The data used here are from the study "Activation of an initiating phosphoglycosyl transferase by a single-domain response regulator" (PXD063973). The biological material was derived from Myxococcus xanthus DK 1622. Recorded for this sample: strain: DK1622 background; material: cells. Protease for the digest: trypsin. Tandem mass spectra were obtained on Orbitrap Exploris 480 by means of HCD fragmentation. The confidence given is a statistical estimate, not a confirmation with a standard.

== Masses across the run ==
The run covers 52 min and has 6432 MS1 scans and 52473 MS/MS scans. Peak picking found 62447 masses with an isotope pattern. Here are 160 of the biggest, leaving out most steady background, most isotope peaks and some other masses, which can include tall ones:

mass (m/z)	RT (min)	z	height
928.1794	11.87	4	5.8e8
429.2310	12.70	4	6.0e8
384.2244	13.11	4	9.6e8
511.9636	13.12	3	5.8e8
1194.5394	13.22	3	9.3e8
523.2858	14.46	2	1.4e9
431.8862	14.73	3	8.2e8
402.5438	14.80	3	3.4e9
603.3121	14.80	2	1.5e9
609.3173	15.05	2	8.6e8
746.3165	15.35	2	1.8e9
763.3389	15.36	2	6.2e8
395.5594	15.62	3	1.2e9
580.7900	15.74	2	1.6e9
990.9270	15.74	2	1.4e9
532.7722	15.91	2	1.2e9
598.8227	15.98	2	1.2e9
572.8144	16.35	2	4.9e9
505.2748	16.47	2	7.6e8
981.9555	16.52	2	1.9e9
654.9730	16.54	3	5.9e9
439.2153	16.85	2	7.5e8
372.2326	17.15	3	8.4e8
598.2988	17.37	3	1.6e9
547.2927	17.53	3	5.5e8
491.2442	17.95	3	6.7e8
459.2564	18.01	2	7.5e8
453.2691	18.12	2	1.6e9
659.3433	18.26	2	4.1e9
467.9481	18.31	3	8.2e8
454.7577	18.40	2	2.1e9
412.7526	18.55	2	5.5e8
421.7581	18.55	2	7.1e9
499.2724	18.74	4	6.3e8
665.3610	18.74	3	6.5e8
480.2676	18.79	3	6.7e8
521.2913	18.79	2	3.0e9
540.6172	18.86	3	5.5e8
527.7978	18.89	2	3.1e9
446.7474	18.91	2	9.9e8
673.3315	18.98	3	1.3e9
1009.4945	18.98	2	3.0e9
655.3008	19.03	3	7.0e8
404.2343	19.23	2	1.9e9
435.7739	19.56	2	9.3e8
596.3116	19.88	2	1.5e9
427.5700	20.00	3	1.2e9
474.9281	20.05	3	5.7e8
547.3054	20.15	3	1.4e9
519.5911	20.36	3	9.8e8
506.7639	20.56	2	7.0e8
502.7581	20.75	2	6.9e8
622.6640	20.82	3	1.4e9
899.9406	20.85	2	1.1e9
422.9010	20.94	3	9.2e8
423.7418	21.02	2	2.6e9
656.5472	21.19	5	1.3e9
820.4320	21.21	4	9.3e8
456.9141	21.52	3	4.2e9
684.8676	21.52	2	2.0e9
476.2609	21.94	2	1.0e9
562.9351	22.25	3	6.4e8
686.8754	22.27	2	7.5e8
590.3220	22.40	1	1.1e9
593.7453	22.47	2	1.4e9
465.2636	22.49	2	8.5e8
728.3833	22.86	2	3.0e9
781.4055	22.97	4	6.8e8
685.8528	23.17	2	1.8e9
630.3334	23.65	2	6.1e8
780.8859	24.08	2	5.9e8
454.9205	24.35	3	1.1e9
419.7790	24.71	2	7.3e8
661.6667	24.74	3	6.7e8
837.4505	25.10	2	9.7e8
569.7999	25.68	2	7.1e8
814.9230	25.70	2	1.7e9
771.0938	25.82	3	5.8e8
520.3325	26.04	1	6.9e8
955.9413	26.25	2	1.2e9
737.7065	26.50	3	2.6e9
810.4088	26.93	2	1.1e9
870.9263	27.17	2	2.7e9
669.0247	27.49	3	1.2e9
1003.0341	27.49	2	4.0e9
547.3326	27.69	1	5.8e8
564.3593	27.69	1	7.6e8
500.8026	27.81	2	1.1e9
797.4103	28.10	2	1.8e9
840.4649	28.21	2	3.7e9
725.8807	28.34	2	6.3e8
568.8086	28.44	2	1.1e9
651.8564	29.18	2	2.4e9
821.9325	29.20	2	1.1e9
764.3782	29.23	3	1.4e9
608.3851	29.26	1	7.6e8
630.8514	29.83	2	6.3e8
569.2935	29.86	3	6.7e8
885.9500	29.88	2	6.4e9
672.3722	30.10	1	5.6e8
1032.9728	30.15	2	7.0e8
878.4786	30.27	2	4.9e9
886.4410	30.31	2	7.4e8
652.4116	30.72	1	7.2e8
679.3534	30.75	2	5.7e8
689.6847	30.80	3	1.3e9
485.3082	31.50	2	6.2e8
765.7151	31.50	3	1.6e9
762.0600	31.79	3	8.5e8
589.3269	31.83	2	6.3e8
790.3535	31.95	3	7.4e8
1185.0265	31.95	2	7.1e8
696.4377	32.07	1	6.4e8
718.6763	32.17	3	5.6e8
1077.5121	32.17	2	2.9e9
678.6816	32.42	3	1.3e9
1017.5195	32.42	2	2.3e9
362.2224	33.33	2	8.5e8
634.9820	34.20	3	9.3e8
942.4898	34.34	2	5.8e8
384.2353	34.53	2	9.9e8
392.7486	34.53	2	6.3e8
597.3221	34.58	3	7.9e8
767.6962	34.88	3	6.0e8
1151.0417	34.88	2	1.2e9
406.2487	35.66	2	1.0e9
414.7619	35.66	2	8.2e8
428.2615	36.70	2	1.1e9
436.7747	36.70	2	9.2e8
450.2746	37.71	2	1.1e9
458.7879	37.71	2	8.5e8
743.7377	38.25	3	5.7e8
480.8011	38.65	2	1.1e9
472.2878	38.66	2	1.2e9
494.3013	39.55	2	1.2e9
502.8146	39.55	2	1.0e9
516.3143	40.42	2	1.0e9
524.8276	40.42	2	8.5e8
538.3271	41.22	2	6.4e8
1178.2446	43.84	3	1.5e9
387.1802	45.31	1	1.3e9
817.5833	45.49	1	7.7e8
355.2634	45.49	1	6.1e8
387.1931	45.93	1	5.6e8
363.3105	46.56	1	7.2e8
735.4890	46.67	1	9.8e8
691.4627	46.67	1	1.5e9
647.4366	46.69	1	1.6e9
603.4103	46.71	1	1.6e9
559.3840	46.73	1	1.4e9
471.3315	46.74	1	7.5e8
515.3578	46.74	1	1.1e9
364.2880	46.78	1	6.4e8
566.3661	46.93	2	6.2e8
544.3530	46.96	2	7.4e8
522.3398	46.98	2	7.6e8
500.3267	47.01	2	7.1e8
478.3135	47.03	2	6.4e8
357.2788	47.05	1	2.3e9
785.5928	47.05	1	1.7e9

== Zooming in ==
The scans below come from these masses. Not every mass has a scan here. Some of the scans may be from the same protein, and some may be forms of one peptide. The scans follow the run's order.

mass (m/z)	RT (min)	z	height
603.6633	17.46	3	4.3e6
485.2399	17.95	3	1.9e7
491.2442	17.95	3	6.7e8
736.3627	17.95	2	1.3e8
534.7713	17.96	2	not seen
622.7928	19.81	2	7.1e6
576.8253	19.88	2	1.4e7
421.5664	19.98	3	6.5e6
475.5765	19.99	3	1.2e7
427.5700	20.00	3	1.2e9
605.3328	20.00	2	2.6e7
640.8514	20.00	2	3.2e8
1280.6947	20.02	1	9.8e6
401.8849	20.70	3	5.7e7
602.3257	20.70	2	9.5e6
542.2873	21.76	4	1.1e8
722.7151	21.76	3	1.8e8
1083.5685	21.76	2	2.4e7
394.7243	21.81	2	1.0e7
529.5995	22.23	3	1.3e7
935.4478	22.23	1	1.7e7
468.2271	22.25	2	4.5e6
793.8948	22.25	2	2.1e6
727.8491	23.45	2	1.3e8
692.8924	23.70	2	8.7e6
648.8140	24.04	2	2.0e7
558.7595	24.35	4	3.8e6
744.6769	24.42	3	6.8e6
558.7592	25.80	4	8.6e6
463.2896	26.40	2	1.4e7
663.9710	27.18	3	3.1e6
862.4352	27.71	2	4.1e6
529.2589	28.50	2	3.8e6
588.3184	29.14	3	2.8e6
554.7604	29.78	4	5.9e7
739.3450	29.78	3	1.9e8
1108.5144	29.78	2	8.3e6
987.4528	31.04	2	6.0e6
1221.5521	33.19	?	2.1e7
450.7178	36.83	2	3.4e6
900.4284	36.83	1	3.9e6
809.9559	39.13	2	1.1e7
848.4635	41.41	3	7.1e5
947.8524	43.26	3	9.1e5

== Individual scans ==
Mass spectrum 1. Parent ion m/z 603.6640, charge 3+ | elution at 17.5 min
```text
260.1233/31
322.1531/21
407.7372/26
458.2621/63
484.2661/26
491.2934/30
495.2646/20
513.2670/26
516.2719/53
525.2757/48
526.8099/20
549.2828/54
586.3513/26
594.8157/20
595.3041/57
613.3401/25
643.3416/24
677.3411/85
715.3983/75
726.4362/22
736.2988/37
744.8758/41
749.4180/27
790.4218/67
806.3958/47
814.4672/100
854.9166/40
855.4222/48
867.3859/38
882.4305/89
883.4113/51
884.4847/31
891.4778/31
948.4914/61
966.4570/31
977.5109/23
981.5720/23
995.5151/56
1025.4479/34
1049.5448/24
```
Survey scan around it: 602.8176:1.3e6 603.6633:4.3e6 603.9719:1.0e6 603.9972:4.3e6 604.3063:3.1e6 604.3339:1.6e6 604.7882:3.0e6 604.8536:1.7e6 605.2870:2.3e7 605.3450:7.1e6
Best match: unknown
Several fragments fit a peptide of similar m/z: SATGTLQQVM(ox)R/2 at m/z 604.31, with b3 (260.1233), y2 (322.1531), y4 (549.2828), y5 (677.3411), y6 (790.4218), y7 (891.4778), y8 (948.4914), y9 (1049.5448)

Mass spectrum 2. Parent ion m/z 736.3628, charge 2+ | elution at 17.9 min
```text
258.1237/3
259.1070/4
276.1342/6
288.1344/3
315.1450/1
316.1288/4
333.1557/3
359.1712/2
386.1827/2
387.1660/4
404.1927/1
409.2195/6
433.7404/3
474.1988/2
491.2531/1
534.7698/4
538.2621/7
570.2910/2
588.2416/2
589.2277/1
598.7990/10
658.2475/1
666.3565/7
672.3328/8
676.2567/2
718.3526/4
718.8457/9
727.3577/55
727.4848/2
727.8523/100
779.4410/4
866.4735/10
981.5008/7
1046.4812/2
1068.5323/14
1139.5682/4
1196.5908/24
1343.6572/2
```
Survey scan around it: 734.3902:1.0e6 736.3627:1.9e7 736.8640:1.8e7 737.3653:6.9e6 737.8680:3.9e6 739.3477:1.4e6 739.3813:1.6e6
Best match: QFGASDSLKEYAR, probability 0.99
Peak labels: b2-H2O (258.1237), b2-NH3 (259.1070), b2 (276.1342), b3-H2O (315.1450), b3-NH3 (316.1288), b3 (333.1557), b4-H2O (386.1827), b4-NH3 (387.1660), b4 (404.1927), y3 (409.2195), y7²⁺ (433.7404), b5-NH3 (474.1988), y8²⁺ (491.2531), y9²⁺ (534.7698), y4 (538.2621), y10²⁺ (570.2910), b6-H2O (588.2416), b6-NH3 (589.2277), y11²⁺ (598.7990), y5 (666.3565), y12²⁺ (672.3328), b7-NH3 (676.2567), p-H2O²⁺ (727.3577), p-NH3²⁺ (727.8523), y6 (779.4410), y7 (866.4735), y8 (981.5008), b10-NH3 (1046.4812), y9 (1068.5323), y10 (1139.5682), y11 (1196.5908), y12 (1343.6572)

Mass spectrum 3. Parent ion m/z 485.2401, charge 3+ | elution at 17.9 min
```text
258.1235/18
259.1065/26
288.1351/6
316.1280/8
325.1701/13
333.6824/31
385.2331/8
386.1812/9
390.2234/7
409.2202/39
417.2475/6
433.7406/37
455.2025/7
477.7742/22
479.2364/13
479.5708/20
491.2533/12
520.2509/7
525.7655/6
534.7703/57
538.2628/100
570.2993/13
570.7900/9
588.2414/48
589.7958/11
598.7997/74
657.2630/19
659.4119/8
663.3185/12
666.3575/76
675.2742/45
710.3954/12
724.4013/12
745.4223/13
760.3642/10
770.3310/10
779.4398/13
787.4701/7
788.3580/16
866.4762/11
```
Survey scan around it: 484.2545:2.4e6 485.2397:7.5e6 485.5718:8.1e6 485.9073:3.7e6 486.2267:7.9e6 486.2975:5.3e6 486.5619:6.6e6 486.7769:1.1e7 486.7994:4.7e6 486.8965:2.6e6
Best match: unidentified

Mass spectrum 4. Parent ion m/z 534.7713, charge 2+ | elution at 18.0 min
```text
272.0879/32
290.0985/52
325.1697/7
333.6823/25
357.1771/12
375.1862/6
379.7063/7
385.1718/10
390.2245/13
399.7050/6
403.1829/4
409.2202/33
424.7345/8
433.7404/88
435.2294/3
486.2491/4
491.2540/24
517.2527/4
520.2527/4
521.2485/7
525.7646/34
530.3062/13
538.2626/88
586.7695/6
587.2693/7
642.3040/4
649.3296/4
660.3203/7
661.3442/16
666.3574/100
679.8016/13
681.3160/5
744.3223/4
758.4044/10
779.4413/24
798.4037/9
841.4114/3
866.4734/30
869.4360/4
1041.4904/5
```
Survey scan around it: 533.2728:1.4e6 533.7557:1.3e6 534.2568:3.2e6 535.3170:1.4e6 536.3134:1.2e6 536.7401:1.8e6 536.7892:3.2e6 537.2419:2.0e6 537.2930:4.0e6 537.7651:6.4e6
Compared with scan 2, this peptide measures about 403.18 Da lighter. The peaks in common include that scan's y3, y4, y5, y6, y7, y7²⁺ and y8²⁺.
Best match: SDSLKEYAR, probability 0.99
Peak labels: b3-H2O (272.0879), b3 (290.0985), y5-NH3²⁺ (325.1697), y5²⁺ (333.6823), a4 (375.1862), b4-H2O (385.1718), y6²⁺ (390.2245), b4 (403.1829), y3 (409.2202), y7-H2O²⁺ (424.7345), y7²⁺ (433.7404), y8²⁺ (491.2540), y4-H2O (520.2527), p-H2O²⁺ (525.7646), y4 (538.2626), b6-H2O (642.3040), y5-NH3 (649.3296), b6 (660.3203), y5 (666.3574), y6 (779.4413), y7 (866.4734)

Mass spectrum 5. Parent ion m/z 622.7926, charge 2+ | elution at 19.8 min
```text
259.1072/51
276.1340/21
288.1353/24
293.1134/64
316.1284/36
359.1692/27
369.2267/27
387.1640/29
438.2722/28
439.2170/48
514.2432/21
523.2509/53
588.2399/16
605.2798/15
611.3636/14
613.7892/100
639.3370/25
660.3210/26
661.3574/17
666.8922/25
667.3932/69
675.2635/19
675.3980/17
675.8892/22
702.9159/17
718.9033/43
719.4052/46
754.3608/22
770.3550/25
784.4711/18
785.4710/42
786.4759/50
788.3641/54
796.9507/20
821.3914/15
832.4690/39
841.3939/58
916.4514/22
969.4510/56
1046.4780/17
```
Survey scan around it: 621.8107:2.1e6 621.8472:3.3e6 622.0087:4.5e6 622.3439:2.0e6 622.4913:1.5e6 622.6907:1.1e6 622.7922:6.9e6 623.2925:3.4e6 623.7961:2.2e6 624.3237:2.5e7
Against scan 2, the neutral mass is about 227.14 Da lighter. Recurring here: scan 2's b2. Shifted by that mass: scan 2's y5 to 439.2170 (y3 here), y7 to 639.3370 (y5 here), y8 to 754.3608 (y6 here), y9 to 841.3939 (y7 here), y11 to 969.4510 (y9 here).
Best match: QFGASDSLKEY, probability 0.99
Peak labels: b2-NH3 (259.1072), b2 (276.1340), y2-H2O (293.1134), b3-NH3 (316.1284), b4-NH3 (387.1640), y3 (439.2170), b10-H2O²⁺ (523.2509), b6-H2O (588.2399), p-H2O²⁺ (613.7892), y5 (639.3370), y6 (754.3608), b8-H2O (788.3641), y7 (841.3939), b9-H2O (916.4514), y9 (969.4510), b10-NH3 (1046.4780)

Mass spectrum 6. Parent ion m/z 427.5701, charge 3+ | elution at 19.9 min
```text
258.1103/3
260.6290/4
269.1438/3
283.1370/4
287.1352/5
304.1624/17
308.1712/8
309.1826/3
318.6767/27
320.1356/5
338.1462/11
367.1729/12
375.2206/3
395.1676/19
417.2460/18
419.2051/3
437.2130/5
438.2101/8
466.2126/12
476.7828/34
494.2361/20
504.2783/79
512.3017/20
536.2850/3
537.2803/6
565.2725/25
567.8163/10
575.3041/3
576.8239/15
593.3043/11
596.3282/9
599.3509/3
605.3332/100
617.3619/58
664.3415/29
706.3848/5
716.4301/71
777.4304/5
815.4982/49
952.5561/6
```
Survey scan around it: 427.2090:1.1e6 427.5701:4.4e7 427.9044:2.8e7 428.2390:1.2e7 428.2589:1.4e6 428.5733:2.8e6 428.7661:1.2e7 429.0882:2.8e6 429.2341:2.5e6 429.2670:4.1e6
Best match: AGEAHVVLSLER, probability 0.99
Peak labels: b3 (258.1103), b6²⁺ (283.1370), y2-NH3 (287.1352), y2 (304.1624), internal-AHV (308.1712), y5²⁺ (309.1826), internal-EAH-H2O (320.1356), internal-EAH (338.1462), internal-GEAH (395.1676), y3 (417.2460), internal-EAHV (437.2130), y8²⁺ (476.7828), y4 (504.2783), y9²⁺ (512.3017), a6 (537.2803), b6 (565.2725), y10-H2O²⁺ (567.8163), y10²⁺ (576.8239), y11-H2O²⁺ (596.3282), y5-H2O (599.3509), y11²⁺ (605.3332), y5 (617.3619), b7 (664.3415), y6 (716.4301), b8 (777.4304), y7 (815.4982), y8 (952.5561)

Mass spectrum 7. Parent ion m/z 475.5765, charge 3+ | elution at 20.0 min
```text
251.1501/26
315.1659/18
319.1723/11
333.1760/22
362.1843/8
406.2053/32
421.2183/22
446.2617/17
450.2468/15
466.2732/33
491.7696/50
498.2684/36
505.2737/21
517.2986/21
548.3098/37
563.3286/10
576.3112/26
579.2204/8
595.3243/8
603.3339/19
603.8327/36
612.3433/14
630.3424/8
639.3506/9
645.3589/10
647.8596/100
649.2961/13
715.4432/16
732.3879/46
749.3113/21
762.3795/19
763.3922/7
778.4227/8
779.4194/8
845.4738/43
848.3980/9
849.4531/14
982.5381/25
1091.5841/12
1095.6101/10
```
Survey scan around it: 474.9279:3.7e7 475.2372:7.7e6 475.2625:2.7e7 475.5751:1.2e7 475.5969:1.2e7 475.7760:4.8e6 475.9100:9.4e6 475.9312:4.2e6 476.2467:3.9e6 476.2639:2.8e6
Best match: KDGQYGLIEPHAP, probability 0.65
Peak labels: y4 (421.2183), b6 (649.2961), b7 (762.3795)

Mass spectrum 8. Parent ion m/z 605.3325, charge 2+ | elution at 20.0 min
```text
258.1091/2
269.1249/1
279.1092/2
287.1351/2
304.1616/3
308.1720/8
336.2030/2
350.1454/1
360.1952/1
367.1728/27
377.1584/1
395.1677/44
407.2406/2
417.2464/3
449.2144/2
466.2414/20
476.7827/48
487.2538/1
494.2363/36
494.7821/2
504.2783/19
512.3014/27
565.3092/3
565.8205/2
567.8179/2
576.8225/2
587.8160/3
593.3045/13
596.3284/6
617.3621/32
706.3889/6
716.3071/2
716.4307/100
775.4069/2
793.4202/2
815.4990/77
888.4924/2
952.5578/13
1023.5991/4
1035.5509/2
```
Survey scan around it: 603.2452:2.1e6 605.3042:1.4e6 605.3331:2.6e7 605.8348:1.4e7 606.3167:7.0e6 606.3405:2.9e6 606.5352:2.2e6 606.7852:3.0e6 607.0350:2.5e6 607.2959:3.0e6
Against scan 6, the neutral mass is about 71.04 Da lighter. The two peak together, so the shorter may have broken off the longer in the ion source. The peaks in common include scan 6's y4, y5, y6, y7, y8, y8²⁺, y9²⁺ and y10²⁺. Shifted by that mass: that scan's b6 to 494.2363 (b5 here), b7 to 593.3045 (b6 here), b8 to 706.3889 (b7 here).
Best match: GEAHVVLSLER, probability 0.99
Peak labels: b3 (258.1091), y2-NH3 (287.1351), y2 (304.1616), internal-AHV (308.1720), internal-HVV (336.2030), a4 (367.1728), b4-H2O (377.1584), b4 (395.1677), internal-AHVV (407.2406), y3 (417.2464), a5 (466.2414), y8²⁺ (476.7827), y4-NH3 (487.2538), b5 (494.2363), y4 (504.2783), y9²⁺ (512.3014), a6 (565.3092), y10-H2O²⁺ (567.8179), y10²⁺ (576.8225), b6 (593.3045), p-H2O²⁺ (596.3284), y5 (617.3621), b7 (706.3889), y6 (716.4307), b8-H2O (775.4069), b8 (793.4202), y7 (815.4990), b9-H2O (888.4924), y8 (952.5578), y9 (1023.5991), b10 (1035.5509)

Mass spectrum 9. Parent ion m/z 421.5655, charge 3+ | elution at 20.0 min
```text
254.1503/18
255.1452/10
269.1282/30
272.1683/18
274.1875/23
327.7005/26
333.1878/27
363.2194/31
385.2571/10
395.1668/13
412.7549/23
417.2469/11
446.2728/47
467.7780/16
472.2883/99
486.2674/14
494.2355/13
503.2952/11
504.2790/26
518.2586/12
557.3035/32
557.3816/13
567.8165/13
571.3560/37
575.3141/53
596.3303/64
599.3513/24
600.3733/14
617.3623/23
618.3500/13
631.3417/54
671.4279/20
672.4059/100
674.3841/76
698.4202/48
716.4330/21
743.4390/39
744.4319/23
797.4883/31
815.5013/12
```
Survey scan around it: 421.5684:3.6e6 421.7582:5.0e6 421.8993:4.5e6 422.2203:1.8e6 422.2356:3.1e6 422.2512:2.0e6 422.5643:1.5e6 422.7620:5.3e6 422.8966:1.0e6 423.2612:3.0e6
Best match: unidentified

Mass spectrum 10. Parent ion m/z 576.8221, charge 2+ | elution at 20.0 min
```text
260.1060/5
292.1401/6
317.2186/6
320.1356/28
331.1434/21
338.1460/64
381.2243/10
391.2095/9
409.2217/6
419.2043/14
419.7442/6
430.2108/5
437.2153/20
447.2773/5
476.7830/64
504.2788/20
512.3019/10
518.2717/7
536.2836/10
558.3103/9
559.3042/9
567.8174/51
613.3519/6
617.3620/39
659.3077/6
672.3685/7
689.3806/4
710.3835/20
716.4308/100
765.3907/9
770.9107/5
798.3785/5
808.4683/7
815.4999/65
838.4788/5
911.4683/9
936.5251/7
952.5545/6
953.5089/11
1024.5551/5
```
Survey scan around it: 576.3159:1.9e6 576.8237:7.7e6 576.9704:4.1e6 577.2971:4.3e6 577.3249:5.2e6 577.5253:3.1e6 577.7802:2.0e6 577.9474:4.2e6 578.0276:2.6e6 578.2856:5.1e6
Compared with scan 8, this peptide measures about 57.02 Da lighter. The peaks in common include scan 8's y4, y5, y6, y7, y8, y8²⁺ and y9²⁺. Shifted by that mass: that scan's b4 to 338.1460 (b3 here), b5 to 437.2153 (b4 here), b6 to 536.2836 (b5 here).
Best match: EAHVVLSLER, probability 0.99
Peak labels: b3-H2O (320.1356), b3 (338.1460), a4 (409.2217), b4-H2O (419.2043), b4 (437.2153), y8²⁺ (476.7830), y4 (504.2788), y9²⁺ (512.3019), b5-H2O (518.2717), b5 (536.2836), p-H2O²⁺ (567.8174), y5 (617.3620), y6 (716.4308), y7 (815.4999), y8 (952.5545)

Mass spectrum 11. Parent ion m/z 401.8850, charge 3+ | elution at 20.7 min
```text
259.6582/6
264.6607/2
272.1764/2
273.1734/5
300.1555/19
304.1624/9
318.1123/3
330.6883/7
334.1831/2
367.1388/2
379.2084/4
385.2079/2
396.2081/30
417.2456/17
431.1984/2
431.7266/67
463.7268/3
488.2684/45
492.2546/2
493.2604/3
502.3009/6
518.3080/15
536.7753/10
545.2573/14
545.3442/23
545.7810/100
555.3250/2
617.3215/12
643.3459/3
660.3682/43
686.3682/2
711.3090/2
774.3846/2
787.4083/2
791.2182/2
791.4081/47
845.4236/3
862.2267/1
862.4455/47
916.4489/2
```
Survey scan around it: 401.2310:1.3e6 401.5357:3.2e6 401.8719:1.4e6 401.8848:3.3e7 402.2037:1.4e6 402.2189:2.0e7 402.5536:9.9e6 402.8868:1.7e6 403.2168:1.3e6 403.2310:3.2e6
Best match: IDLAMDKIER, probability 0.99
Peak labels: y4-NH3²⁺ (264.6607), y4²⁺ (273.1734), internal-DLA (300.1555), y2 (304.1624), internal-AMD (318.1123), y5²⁺ (330.6883), y6²⁺ (396.2081), y3 (417.2456), internal-DLAM (431.1984), y7²⁺ (431.7266), y8²⁺ (488.2684), y9-H2O²⁺ (536.7753), y4 (545.3442), y9²⁺ (545.7810), y5-NH3 (643.3459), y5 (660.3682), y6-NH3 (774.3846), b7 (787.4083), y6 (791.4081), y7-NH3 (845.4236), y7 (862.4455)

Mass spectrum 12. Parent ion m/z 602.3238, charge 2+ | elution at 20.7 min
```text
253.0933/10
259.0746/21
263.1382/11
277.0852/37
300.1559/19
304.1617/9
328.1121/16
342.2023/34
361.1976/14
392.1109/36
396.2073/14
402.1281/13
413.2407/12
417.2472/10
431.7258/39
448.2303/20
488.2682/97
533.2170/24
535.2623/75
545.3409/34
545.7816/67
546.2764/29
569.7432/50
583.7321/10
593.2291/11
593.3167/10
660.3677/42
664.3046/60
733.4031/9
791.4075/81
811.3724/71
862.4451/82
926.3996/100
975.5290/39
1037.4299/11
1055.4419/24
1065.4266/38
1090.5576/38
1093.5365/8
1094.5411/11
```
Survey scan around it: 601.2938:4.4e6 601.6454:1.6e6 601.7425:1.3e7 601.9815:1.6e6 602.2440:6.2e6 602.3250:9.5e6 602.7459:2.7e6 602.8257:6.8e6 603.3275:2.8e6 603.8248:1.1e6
Same neutral mass as scan 11, in a different charge state and at about the same time. Shared peaks include scan 11's y4, y5, y6, y6²⁺, y7, y7²⁺, y8²⁺ and y9²⁺.
Best match: IDLAMDKIER, probability 0.99
Peak labels: internal-DLA (300.1559), y2 (304.1617), b3 (342.2023), y6²⁺ (396.2073), b4 (413.2407), y3 (417.2472), y7²⁺ (431.7258), y8²⁺ (488.2682), y4 (545.3409), y9²⁺ (545.7816), p-H2O²⁺ (593.3167), y5 (660.3677), y6 (791.4075), y7 (862.4451), y8 (975.5290), y9 (1090.5576)

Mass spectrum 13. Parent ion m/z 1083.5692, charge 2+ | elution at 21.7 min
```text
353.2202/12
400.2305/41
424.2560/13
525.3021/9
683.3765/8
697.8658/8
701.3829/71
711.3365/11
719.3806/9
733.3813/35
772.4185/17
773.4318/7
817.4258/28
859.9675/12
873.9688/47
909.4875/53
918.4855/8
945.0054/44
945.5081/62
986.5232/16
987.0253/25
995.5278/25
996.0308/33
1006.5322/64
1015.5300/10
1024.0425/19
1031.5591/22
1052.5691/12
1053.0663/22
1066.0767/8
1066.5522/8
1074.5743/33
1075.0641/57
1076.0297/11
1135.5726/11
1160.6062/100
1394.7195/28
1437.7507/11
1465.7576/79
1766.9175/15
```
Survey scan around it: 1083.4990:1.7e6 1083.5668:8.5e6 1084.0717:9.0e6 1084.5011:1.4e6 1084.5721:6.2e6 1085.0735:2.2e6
Best match: RKDGQYGLIEPHAPAIAATGT, probability 0.99
Peak labels: internal-APAI (353.2202), b3 (400.2305), internal-PAIAA (424.2560), internal-PAIAAT (525.3021), y8-H2O (683.3765), b12²⁺ (697.8658), y8 (701.3829), b13²⁺ (733.3813), y9 (772.4185), b15²⁺ (817.4258), b16²⁺ (873.9688), y10 (909.4875), b8 (918.4855), b18²⁺ (945.0054), b18²⁺ iso1 (945.5081), b19-H2O²⁺ (986.5232), b19-NH3²⁺ (987.0253), b19²⁺ (995.5278), b19²⁺ iso1 (996.0308), y11 (1006.5322), b20-NH3²⁺ (1015.5300), b20²⁺ (1024.0425), b9 (1031.5591), p-H2O²⁺ (1074.5743), p-NH3²⁺ (1075.0641), y12 (1135.5726), b10 (1160.6062), b12 (1394.7195), b13 (1465.7576), y18 (1766.9175)

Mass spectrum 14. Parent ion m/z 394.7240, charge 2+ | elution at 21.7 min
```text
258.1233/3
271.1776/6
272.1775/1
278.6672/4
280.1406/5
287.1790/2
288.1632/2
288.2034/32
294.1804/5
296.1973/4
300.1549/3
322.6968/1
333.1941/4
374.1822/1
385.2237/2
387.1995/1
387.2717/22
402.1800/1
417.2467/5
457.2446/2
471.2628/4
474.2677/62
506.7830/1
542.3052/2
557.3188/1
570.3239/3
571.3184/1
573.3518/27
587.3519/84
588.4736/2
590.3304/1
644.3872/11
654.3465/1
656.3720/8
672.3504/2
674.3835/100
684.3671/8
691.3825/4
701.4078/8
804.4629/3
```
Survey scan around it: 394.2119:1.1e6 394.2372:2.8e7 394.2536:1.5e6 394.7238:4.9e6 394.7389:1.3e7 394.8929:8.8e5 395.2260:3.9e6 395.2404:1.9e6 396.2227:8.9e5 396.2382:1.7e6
Best match: SGAWVLR, probability 0.99
Peak labels: y2-NH3 (271.1776), y4-NH3²⁺ (278.6672), y4²⁺ (287.1790), y2 (288.2034), y5²⁺ (322.6968), a4 (374.1822), y3 (387.2717), b4 (402.1800), y4 (573.3518), y5 (644.3872), y6 (701.4078)

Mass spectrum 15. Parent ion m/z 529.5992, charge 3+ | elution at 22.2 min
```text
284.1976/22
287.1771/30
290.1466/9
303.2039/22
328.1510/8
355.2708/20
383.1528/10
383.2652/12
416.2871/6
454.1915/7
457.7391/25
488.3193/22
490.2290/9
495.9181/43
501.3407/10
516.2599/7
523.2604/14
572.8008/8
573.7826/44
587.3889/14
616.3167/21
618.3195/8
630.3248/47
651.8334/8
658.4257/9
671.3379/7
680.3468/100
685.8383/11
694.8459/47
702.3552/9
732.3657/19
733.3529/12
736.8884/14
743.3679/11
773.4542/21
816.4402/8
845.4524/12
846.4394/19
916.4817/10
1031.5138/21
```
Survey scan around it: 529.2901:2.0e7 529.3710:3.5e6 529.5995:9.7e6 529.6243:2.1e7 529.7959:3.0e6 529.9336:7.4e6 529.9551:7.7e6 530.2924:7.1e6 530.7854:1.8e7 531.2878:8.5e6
Best match: TPELTMPEDLRER, probability 0.99
Peak labels: y4²⁺ (287.1771), b3 (328.1510), y7²⁺ (457.7391), y12³⁺ (495.9181), y8²⁺ (523.2604), y9²⁺ (573.7826), y10²⁺ (630.3248), y11-H2O²⁺ (685.8383), y11²⁺ (694.8459), y12²⁺ (743.3679)
Probably co-isolated: LIGASLDAINKAEDR/3 at m/z 529.29, with b3 (284.1976), y2 (290.1466), y4 (490.2290), y5 (618.3195), y6 (732.3657), y7 (845.4524), y8 (916.4817), y9 (1031.5138)

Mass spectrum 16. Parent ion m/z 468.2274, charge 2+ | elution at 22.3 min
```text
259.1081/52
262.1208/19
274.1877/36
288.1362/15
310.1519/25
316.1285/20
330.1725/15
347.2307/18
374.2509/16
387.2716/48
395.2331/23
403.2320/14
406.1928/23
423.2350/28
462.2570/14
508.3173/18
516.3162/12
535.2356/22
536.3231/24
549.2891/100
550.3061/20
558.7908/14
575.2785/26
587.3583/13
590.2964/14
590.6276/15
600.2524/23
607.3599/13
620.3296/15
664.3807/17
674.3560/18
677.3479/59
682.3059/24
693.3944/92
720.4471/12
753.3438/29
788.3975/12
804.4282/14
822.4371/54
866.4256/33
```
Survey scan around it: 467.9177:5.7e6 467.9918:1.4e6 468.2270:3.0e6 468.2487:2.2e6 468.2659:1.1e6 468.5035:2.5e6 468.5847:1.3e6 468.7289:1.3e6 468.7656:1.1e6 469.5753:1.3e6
Best match: (pyro)-QFGASDSLK, probability 0.99
Peak labels: b2 (259.1081), a3 (288.1362), b3 (316.1285), y7-H2O²⁺ (330.1725), y3 (347.2307), y4 (462.2570), y5 (549.2891), y6 (620.3296), y7 (677.3479)
Probably co-isolated: IATHILAFEGDSK/3 at m/z 467.92, with y4 (406.1928), b4 (423.2350), y5 (535.2356), b5 (536.3231), y6 (682.3059), b7 (720.4471), y7 (753.3438), y8 (866.4256)

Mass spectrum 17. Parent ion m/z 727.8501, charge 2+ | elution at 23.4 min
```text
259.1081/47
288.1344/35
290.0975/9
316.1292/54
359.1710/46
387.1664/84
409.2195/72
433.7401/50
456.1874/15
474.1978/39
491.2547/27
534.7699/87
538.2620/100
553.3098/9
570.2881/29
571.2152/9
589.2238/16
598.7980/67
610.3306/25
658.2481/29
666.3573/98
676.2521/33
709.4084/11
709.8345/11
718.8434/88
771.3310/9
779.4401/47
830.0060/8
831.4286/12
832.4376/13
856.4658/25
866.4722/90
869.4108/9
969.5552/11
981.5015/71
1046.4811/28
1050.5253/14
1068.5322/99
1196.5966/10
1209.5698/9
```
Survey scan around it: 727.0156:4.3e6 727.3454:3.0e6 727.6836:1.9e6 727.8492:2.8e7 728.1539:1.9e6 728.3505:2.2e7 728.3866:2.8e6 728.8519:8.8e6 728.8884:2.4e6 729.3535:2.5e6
Relative to scan 2, this peptide measures about 17.03 Da lighter. The peaks in common include that scan's y7²⁺, y8, y8²⁺, y9, y9²⁺, y10²⁺, y11 and y11²⁺. Moved by the same mass: scan 2's b2 to 259.1081, b3 to 316.1292, b4 to 387.1664.
Best match: (pyro)-QFGASDSLKEYAR, probability 0.99
Peak labels: b2 (259.1081), a3 (288.1344), internal-SDS (290.0975), b3 (316.1292), a4 (359.1710), b4 (387.1664), y3 (409.2195), y7²⁺ (433.7401), b5-H2O (456.1874), b5 (474.1978), y8²⁺ (491.2547), y9²⁺ (534.7699), y4 (538.2620), y10²⁺ (570.2881), b6-H2O (571.2152), b6 (589.2238), y11²⁺ (598.7980), b7-H2O (658.2481), y5 (666.3573), b7 (676.2521), p-H2O²⁺ (718.8434), b8-H2O (771.3310), y6 (779.4401), y7 (866.4722), y8 (981.5015), b10 (1046.4811), y9-H2O (1050.5253), y9 (1068.5322), y11 (1196.5966)
Probably co-isolated: TADQAIFVGPPPSR/2 at m/z 728.38, with y5 (553.3098), y6 (610.3306), y8 (856.4658), y9 (969.5552)

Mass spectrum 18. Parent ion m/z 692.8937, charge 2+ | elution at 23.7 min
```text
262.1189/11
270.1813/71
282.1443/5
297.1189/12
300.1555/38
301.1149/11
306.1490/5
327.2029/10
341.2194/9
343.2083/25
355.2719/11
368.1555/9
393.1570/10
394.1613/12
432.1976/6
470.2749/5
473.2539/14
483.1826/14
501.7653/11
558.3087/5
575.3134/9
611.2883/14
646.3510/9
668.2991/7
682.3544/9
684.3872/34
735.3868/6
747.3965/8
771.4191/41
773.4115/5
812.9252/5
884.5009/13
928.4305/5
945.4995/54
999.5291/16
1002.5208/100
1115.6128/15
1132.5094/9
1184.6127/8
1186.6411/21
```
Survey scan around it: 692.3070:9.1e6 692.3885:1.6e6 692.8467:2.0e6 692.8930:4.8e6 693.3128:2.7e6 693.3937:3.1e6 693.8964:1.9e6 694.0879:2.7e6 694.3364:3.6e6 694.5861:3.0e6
Best match: VVAIGPTTASALER, probability 0.99
Peak labels: b3 (270.1813), internal-PTT-H2O (282.1443), internal-PTT (300.1555), internal-VAIG (341.2194), y4-H2O (470.2749), y9²⁺ (473.2539), y10²⁺ (501.7653), y11²⁺ (558.3087), y5 (575.3134), y6 (646.3510), y7 (747.3965), y9 (945.4995), y10 (1002.5208), y11 (1115.6128), y12 (1186.6411)
Probably co-isolated: EAGGADISPLMPAR/2 at m/z 692.85, with y3 (343.2083), y6 (684.3872), y7 (771.4191), y8 (884.5009), y9 (999.5291), y12 (1184.6127)

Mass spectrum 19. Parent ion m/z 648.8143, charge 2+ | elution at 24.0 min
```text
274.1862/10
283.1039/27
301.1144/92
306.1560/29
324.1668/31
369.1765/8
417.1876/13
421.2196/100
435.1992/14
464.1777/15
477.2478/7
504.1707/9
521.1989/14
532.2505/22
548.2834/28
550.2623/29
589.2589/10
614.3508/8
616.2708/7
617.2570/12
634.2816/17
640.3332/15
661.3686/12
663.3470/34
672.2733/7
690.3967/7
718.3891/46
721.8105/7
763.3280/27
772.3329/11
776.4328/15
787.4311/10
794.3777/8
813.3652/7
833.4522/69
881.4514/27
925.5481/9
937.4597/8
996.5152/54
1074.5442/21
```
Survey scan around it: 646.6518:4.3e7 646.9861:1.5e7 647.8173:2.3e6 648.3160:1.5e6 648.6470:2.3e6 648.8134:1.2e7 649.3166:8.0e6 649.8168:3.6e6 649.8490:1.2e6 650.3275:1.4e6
Best match: DGQYGLIEPHAP, probability 0.99
Peak labels: b3-H2O (283.1039), b3 (301.1144), y3-H2O (306.1560), y3 (324.1668), y4 (421.2196), internal-EPHA (435.1992), b4 (464.1777), internal-IEPH (477.2478), b5-NH3 (504.1707), b5 (521.1989), y5-H2O (532.2505), y5 (550.2623), b6-H2O (616.2708), b6-NH3 (617.2570), b6 (634.2816), y6 (663.3470), y7 (776.4328), y8 (833.4522), y9 (996.5152)

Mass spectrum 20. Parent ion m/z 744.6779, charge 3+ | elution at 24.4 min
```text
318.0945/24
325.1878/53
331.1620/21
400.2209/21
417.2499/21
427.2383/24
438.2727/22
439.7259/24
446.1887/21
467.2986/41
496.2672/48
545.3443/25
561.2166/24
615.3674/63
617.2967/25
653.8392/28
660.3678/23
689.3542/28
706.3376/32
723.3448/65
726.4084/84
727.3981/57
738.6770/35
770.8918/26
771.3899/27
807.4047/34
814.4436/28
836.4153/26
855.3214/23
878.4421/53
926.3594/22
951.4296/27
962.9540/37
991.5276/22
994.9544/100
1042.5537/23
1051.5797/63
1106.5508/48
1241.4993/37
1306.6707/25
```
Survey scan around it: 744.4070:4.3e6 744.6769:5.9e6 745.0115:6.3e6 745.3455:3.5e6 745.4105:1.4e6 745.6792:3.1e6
Compared with scan 11, this peptide measures about 1028.38 Da heavier. Recurring here: that scan's y3, y4 and y5.
Best match: DKSDDMYASIDLAM(ox)DKIER, probability 0.99
Peak labels: internal-SDD (318.0945), b3 (331.1620), y3-NH3 (400.2209), y3 (417.2499), y7²⁺ (439.7259), b4 (446.1887), y8²⁺ (496.2672), y4 (545.3443), b5 (561.2166), y11²⁺ (653.8392), y5 (660.3678), y12²⁺ (689.3542), y18³⁺ (706.3376), p-CH4SO³⁺ (723.3448), p-H2O³⁺ (738.6770), y13²⁺ (770.8918), y13²⁺ iso1 (771.3899), y6 (807.4047), y7-CH4SO (814.4436), y14²⁺ (836.4153), b7 (855.3214), y7 (878.4421), b8 (926.3594), y16²⁺ (951.4296), y17-CH4SO²⁺ (962.9540), y8 (991.5276), y17²⁺ (994.9544), y9-CH4SO (1042.5537), y9 (1106.5508), b11 (1241.4993), y11 (1306.6707)

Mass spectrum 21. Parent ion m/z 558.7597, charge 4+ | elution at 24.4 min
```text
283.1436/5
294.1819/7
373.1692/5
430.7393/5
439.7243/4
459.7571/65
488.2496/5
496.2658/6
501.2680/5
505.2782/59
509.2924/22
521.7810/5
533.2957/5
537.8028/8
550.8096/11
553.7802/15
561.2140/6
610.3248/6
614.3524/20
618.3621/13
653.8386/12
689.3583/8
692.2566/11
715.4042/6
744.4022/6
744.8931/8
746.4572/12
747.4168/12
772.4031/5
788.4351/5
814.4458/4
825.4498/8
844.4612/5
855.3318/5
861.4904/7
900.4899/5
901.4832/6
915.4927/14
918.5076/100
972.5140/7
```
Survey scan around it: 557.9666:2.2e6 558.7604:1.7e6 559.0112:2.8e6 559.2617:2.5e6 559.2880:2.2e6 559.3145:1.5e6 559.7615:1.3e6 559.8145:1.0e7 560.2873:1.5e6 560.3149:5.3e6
The same neutral mass as scan 20, at another charge and at about the same time. Shared peaks include that scan's b5, y7²⁺, y8²⁺, y11²⁺ and y12²⁺.
Best match: DKSDDMYASIDLAM(ox)DKIER, probability 0.90
Peak labels: y7²⁺ (439.7243), y8²⁺ (496.2658), y9-CH4SO²⁺ (521.7810), y9²⁺ (553.7802), b5 (561.2140), y10²⁺ (610.3248), y11²⁺ (653.8386), y12²⁺ (689.3583), b6 (692.2566), y7-CH4SO (814.4458)

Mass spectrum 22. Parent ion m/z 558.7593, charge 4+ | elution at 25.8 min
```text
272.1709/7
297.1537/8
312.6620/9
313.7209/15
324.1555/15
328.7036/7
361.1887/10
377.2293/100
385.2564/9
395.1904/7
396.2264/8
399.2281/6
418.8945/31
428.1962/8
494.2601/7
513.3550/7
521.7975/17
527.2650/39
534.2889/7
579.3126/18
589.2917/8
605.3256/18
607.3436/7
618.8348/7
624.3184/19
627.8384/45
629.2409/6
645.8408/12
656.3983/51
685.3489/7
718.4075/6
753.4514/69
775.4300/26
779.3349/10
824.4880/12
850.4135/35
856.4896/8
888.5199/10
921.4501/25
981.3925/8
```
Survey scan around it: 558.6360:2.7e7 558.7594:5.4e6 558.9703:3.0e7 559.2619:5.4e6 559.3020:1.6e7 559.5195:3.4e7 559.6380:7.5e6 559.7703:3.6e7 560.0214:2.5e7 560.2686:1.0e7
Best match: DKSDDM(ox)YASIDLAMDKIER, probability 0.50 or DKSDDMYASIDLAM(ox)DKIER, probability 0.10
Peak labels (best match): y3-H2O (399.2281), b11²⁺ (629.2409), y11²⁺ (645.8408)
Probably co-isolated: VPAQMPPEAPPELVAK/3 at m/z 558.64, with b4 (396.2264), b5 (527.2650), b6 (624.3184), y6 (656.3983), y7 (753.4514), y8 (824.4880), b8 (850.4135), b9 (921.4501)

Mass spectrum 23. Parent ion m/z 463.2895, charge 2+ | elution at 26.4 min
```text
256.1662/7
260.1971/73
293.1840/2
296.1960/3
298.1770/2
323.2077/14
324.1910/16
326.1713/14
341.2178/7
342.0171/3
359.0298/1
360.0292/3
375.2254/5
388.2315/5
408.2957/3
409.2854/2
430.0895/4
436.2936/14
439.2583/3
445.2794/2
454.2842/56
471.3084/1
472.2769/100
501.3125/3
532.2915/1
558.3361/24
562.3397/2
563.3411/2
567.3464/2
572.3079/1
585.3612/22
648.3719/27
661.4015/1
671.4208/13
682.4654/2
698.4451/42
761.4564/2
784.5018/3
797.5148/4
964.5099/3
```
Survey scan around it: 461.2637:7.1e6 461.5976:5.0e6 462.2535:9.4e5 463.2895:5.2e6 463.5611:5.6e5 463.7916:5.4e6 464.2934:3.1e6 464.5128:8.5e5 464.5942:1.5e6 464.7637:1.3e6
Best match: QVLLPDLK, probability 0.99
Peak labels: y2 (260.1971), y5²⁺ (293.1840), b3-H2O (323.2077), b3-NH3 (324.1910), internal-LPD (326.1713), b3 (341.2178), y3 (375.2254), b4-H2O (436.2936), internal-LLPD (439.2583), p-H2O²⁺ (454.2842), y4 (472.2769), y5-H2O (567.3464), y5 (585.3612), b6-H2O (648.3719), y6 (698.4451), b7-H2O (761.4564), y7 (797.5148)

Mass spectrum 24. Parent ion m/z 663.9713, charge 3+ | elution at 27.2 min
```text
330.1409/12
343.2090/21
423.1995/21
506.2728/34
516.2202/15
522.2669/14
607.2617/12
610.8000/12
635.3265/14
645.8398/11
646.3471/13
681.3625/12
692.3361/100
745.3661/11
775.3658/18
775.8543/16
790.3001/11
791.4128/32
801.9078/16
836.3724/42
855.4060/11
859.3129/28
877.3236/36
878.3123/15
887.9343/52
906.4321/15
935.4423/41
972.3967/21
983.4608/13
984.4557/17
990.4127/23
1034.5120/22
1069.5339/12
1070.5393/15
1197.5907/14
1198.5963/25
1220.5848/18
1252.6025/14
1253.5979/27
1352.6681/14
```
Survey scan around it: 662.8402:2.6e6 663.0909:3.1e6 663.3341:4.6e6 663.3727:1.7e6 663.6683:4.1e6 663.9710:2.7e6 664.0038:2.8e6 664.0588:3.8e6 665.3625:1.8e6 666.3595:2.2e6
Best match: SDDM(ox)YASIDLAMDKIER via the M+1 peak, probability 0.60
Peak labels: y11²⁺ (645.8398), y11²⁺ iso1 (646.3471), y12²⁺ (681.3625), y6 (791.4128)

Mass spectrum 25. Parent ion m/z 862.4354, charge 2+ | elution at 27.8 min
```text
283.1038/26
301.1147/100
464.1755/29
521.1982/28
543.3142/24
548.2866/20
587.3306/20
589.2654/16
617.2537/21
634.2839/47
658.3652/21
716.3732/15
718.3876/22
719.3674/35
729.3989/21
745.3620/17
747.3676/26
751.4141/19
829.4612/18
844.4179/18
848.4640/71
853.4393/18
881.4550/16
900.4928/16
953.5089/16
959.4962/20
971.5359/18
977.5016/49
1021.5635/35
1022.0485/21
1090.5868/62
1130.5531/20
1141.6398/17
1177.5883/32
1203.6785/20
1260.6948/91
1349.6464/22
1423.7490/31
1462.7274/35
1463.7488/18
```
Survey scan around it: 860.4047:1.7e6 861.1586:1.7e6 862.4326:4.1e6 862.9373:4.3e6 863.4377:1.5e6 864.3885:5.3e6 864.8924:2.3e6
Compared with scan 19, the neutral mass is about 427.24 Da heavier. Recurring here: that scan's b3, b4, b5 and b6. Shifted by that mass: scan 19's y3 to 751.4141 (y8 here), y4 to 848.4640 (y9 here), y5 to 977.5016 (y10 here), y6 to 1090.5868 (y11 here), y7 to 1203.6785 (y12 here).
Best match: DGQYGLIEPHAPAIAAT, probability 0.99
Peak labels: b3-H2O (283.1038), b3 (301.1147), b4 (464.1755), b5 (521.1982), y6 (543.3142), internal-PHAPAI (587.3306), b6-NH3 (617.2537), b6 (634.2839), a7 (719.3674), b7 (747.3676), y8 (751.4141), y9 (848.4640), p-H2O²⁺ (853.4393), y10-H2O (959.4962), y10 (977.5016), y11 (1090.5868), y12 (1203.6785), y13 (1260.6948), b13 (1349.6464), y14 (1423.7490), b14 (1462.7274)

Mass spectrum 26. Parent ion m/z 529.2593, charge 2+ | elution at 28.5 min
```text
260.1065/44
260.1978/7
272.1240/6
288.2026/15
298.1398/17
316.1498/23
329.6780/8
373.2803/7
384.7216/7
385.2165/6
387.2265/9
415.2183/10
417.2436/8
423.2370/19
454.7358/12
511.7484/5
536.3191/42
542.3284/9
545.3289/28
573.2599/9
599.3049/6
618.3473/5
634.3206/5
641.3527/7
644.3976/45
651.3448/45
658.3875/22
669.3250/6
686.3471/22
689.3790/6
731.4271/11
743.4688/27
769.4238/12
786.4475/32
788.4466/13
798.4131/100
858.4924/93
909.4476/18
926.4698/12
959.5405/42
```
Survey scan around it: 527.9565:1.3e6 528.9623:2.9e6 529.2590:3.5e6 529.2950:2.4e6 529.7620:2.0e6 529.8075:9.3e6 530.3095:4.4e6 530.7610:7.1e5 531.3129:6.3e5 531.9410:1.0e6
Best match: MQFN(deam)ITFR, probability 0.99
Peak labels: b2 (260.1065), y3 (423.2370), y7-H2O²⁺ (454.7358), y4 (536.3191), y5-NH3 (634.3206), y5 (651.3448), y6 (798.4131), y7-NH3 (909.4476), y7 (926.4698)

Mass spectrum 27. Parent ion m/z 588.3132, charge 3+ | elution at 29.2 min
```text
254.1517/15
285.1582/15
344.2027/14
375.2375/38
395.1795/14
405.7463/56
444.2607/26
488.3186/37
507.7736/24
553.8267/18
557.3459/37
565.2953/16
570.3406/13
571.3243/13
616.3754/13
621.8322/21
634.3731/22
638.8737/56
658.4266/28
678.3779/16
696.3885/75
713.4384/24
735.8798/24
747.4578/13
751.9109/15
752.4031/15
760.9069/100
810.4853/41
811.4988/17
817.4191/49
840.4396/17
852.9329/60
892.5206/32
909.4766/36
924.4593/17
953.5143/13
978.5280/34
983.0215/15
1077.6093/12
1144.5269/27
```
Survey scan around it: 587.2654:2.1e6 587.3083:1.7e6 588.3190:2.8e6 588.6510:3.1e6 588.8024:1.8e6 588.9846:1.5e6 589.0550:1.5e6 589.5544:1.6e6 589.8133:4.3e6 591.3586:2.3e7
Best match: ELEDGLREYGLLVTR, probability 0.99
Peak labels: y3 (375.2375), y4 (488.3186), y9²⁺ (553.8267), y11²⁺ (638.8737), y6 (658.4266), y12²⁺ (696.3885), b13-NH3²⁺ (735.8798), y13-H2O²⁺ (751.9109), y13-NH3²⁺ (752.4031), y13²⁺ (760.9069), b8-H2O (924.4593), b10-H2O (1144.5269)

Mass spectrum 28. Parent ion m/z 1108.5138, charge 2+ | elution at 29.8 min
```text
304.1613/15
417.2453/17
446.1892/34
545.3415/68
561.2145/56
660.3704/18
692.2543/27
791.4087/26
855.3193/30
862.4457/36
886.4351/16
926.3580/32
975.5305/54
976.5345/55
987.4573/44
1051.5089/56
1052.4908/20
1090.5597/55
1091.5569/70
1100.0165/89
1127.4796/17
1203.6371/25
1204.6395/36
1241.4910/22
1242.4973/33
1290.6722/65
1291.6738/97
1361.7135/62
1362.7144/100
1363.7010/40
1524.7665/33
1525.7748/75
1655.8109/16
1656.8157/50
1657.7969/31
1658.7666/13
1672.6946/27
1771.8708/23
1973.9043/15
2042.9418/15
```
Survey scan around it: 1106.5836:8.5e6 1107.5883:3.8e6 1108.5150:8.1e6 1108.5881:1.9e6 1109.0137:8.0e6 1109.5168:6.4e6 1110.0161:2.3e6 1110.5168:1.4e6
Relative to scan 20, the neutral mass is about 16.00 Da lighter. Recurring here: scan 20's b4, b5, b7, b8, b11, y3, y4 and y5. Moved by the same mass: that scan's y6 to 791.4087, y7 to 862.4457, y8 to 975.5305, y9 to 1090.5597, y11 to 1290.6722.
Best match: DKSDDMYASIDLAMDKIER, probability 0.99
Peak labels: y2 (304.1613), y3 (417.2453), b4 (446.1892), y4 (545.3415), b5 (561.2145), y5 (660.3704), b6 (692.2543), y6 (791.4087), b7 (855.3193), y7 (862.4457), b8 (926.3580), y8 (975.5305), y8 iso1 (976.5345), y9 (1090.5597), y9 iso1 (1091.5569), y10 (1203.6371), y10 iso1 (1204.6395), b11 (1241.4910), b11 iso1 (1242.4973), y11 (1290.6722), y11 iso1 (1291.6738), y12 (1361.7135), y12 iso1 (1362.7144), y13 (1524.7665), y14 (1655.8109)

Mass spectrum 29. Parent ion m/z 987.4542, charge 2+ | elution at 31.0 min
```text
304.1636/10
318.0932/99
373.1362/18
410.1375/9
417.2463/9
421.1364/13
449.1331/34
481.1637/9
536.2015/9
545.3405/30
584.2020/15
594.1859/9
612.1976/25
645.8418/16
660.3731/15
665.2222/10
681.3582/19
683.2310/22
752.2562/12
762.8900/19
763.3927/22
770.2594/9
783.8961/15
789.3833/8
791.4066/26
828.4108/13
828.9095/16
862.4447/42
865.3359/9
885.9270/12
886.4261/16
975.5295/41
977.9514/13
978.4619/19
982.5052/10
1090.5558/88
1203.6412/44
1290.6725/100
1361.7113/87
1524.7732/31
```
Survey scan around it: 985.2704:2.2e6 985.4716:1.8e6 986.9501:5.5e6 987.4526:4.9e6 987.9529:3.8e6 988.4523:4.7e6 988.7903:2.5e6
Best match: SDDMYASIDLAMDKIER via the M+1 peak, probability 0.99
Peak labels: y2 (304.1636), b3 (318.0932), internal-DMY (410.1375), y3 (417.2463), a4 (421.1364), b4 (449.1331), y4 (545.3405), a5 (584.2020), b5-H2O (594.1859), b5 (612.1976), y11²⁺ (645.8418), y5 (660.3731), b6-H2O (665.2222), y12²⁺ (681.3582), b6 (683.2310), b7-H2O (752.2562), y13²⁺ (762.8900), y13²⁺ iso1 (763.3927), b7 (770.2594), y6 (791.4066), y14²⁺ (828.4108), y14²⁺ iso1 (828.9095), y7 (862.4447), b8-H2O (865.3359), y15²⁺ (885.9270), y15²⁺ iso1 (886.4261), y8 (975.5295), p-H2O²⁺ (977.9514), p-H2O²⁺ iso1 (978.4619), y9 (1090.5558), y10 (1203.6412), y11 (1290.6725), y12 (1361.7113), y13 (1524.7732)

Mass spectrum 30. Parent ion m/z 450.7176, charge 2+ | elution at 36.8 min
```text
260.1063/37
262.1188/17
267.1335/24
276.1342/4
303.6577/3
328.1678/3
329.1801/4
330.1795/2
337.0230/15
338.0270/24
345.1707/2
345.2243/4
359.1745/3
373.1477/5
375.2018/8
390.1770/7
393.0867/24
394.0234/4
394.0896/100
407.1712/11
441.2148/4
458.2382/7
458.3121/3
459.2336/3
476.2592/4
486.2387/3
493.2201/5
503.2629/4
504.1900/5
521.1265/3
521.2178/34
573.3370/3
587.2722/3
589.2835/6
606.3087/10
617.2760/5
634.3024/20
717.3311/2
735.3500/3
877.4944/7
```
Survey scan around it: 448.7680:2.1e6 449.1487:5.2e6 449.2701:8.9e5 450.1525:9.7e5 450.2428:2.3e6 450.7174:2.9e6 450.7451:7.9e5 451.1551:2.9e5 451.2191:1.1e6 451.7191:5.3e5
Best match: MQFNITF, probability 0.95
Peak labels: b2 (260.1063), y2 (267.1335), internal-NIT (329.1801), internal-FNI (375.2018), internal-QFN (390.1770), b3 (407.1712), a4 (493.2201), internal-QFNI (503.2629), b4-NH3 (504.1900), b4 (521.2178), a5 (606.3087), b5-NH3 (617.2760), b5 (634.3024), b6 (735.3500)

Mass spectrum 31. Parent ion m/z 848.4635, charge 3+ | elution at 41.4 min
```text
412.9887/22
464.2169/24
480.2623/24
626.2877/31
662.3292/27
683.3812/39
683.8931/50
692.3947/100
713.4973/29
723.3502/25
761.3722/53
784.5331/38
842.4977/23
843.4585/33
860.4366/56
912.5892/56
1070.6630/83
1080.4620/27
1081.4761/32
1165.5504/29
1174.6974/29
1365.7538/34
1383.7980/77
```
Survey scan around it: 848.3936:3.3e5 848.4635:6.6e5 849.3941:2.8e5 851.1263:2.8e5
Best match: AAEGYGLVVVAEPSEGTGAALLNLIK via the M+1 peak, probability 0.90
Peak labels: y14-H2O²⁺ (683.3812), y14-NH3²⁺ (683.8931), y14²⁺ (692.3947), y6 (713.4973), b8 (761.3722), y7 (784.5331), b9 (860.4366), y9 (912.5892), y11 (1070.6630), y14-H2O (1365.7538), y14 (1383.7980)

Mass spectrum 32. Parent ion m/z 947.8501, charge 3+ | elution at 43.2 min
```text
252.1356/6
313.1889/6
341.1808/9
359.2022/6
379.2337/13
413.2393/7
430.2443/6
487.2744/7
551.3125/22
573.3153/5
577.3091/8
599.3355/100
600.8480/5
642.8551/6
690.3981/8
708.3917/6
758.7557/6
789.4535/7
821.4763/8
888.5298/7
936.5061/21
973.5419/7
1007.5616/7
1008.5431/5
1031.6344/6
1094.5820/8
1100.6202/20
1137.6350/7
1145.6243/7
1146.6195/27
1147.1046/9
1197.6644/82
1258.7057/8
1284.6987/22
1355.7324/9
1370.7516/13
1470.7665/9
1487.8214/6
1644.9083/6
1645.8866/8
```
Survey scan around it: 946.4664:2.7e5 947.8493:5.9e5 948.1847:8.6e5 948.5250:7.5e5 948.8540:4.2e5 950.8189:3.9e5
Best match: ATPAPLPPESLALLDASPPDVVLFASPR, probability 0.99
Peak labels: b3-H2O (252.1356), a4 (313.1889), b4 (341.1808), y3 (359.2022), internal-PAPL (379.2337), internal-ALLD (413.2393), y4 (430.2443), b6 (551.3125), y5 (577.3091), y11²⁺ (599.3355), y12²⁺ (642.8551), y6 (690.3981), y7 (789.4535), y8 (888.5298), y10 (1100.6202), b12 (1145.6243), y11 (1197.6644), b13 (1258.7057), y12 (1284.6987), y13 (1355.7324), y14 (1470.7665), b17 (1644.9083)

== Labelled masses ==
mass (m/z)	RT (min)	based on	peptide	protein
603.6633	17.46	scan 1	unlabelled	-
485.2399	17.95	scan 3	unlabelled	-
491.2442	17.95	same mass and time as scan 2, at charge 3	QFGASDSLKEYAR	yfiA
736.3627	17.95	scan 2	QFGASDSLKEYAR	yfiA
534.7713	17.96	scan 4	SDSLKEYAR	yfiA
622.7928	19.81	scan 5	QFGASDSLKEY	yfiA
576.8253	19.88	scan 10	EAHVVLSLER	yfiA
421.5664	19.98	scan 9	unlabelled	-
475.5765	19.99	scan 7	KDGQYGLIEPHAP (uncertain)	yfiA, if the peptide is right
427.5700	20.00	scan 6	AGEAHVVLSLER	yfiA
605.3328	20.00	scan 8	GEAHVVLSLER	yfiA
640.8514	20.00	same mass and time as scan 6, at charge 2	AGEAHVVLSLER	yfiA
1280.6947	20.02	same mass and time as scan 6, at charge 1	AGEAHVVLSLER	yfiA
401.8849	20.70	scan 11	IDLAMDKIER	yfiA
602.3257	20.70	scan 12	IDLAMDKIER	yfiA
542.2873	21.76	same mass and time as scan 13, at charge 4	RKDGQYGLIEPHAPAIAATGT	yfiA
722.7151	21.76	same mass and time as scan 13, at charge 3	RKDGQYGLIEPHAPAIAATGT	yfiA
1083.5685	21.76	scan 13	RKDGQYGLIEPHAPAIAATGT	yfiA
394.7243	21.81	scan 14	SGAWVLR	yfiA
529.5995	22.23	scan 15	TPELTMPEDLRER	nadA
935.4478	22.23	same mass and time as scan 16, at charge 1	(pyro)-QFGASDSLK	yfiA
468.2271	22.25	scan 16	(pyro)-QFGASDSLK	yfiA
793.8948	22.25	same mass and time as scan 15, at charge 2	TPELTMPEDLRER	nadA
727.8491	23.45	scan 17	(pyro)-QFGASDSLKEYAR	yfiA
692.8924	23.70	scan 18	VVAIGPTTASALER	hemD
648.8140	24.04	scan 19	DGQYGLIEPHAP	yfiA
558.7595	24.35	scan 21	DKSDDMYASIDLAM(ox)DKIER	yfiA
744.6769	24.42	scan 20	DKSDDMYASIDLAM(ox)DKIER	yfiA
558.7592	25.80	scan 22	DKSDDM(ox)YASIDLAMDKIER (uncertain)	yfiA, if the peptide is right
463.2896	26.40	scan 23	QVLLPDLK	nadA
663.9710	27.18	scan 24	SDDM(ox)YASIDLAMDKIER via the M+1 peak (uncertain)	yfiA, if the peptide is right
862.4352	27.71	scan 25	DGQYGLIEPHAPAIAAT	yfiA
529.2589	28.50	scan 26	MQFN(deam)ITFR	yfiA
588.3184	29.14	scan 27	ELEDGLREYGLLVTR	hemD
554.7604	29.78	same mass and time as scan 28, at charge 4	DKSDDMYASIDLAMDKIER	yfiA
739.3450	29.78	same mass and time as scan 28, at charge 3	DKSDDMYASIDLAMDKIER	yfiA
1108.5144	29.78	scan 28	DKSDDMYASIDLAMDKIER	yfiA
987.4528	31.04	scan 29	SDDMYASIDLAMDKIER via the M+1 peak	yfiA
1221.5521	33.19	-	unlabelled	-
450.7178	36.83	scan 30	MQFNITF	yfiA
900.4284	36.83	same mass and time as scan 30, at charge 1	MQFNITF	yfiA
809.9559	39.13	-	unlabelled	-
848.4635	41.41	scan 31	AAEGYGLVVVAEPSEGTGAALLNLIK via the M+1 peak	hemD
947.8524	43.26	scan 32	ATPAPLPPESLALLDASPPDVVLFASPR	hemD

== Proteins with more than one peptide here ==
- Scans 2, 4, 5, 6, 8, 10, 11, 12, 13, 14, 16, 17, 19, 20, 21, 25, 26, 28, 29 and 30: 16 peptides of Ribosome hibernation promoting factor (yfiA, Q1DDE8). These scans cover residues 1-21, 34-45, 56-62, 65-83 and 201-221 of its 221 residues. Scans 7, 22 and 24 may belong here too.
- Scans 15 and 23: 2 peptides of Quinolinate synthase (nadA, Q1D951). These scans cover residues 77-84 and 285-297 of its 310 residues.
- Scans 18, 27, 31 and 32: 4 peptides of Uroporphyrinogen-III synthase (hemD, Q1D8Z7). These scans cover residues 102-127, 147-161, 167-194 and 213-226 of its 256 residues.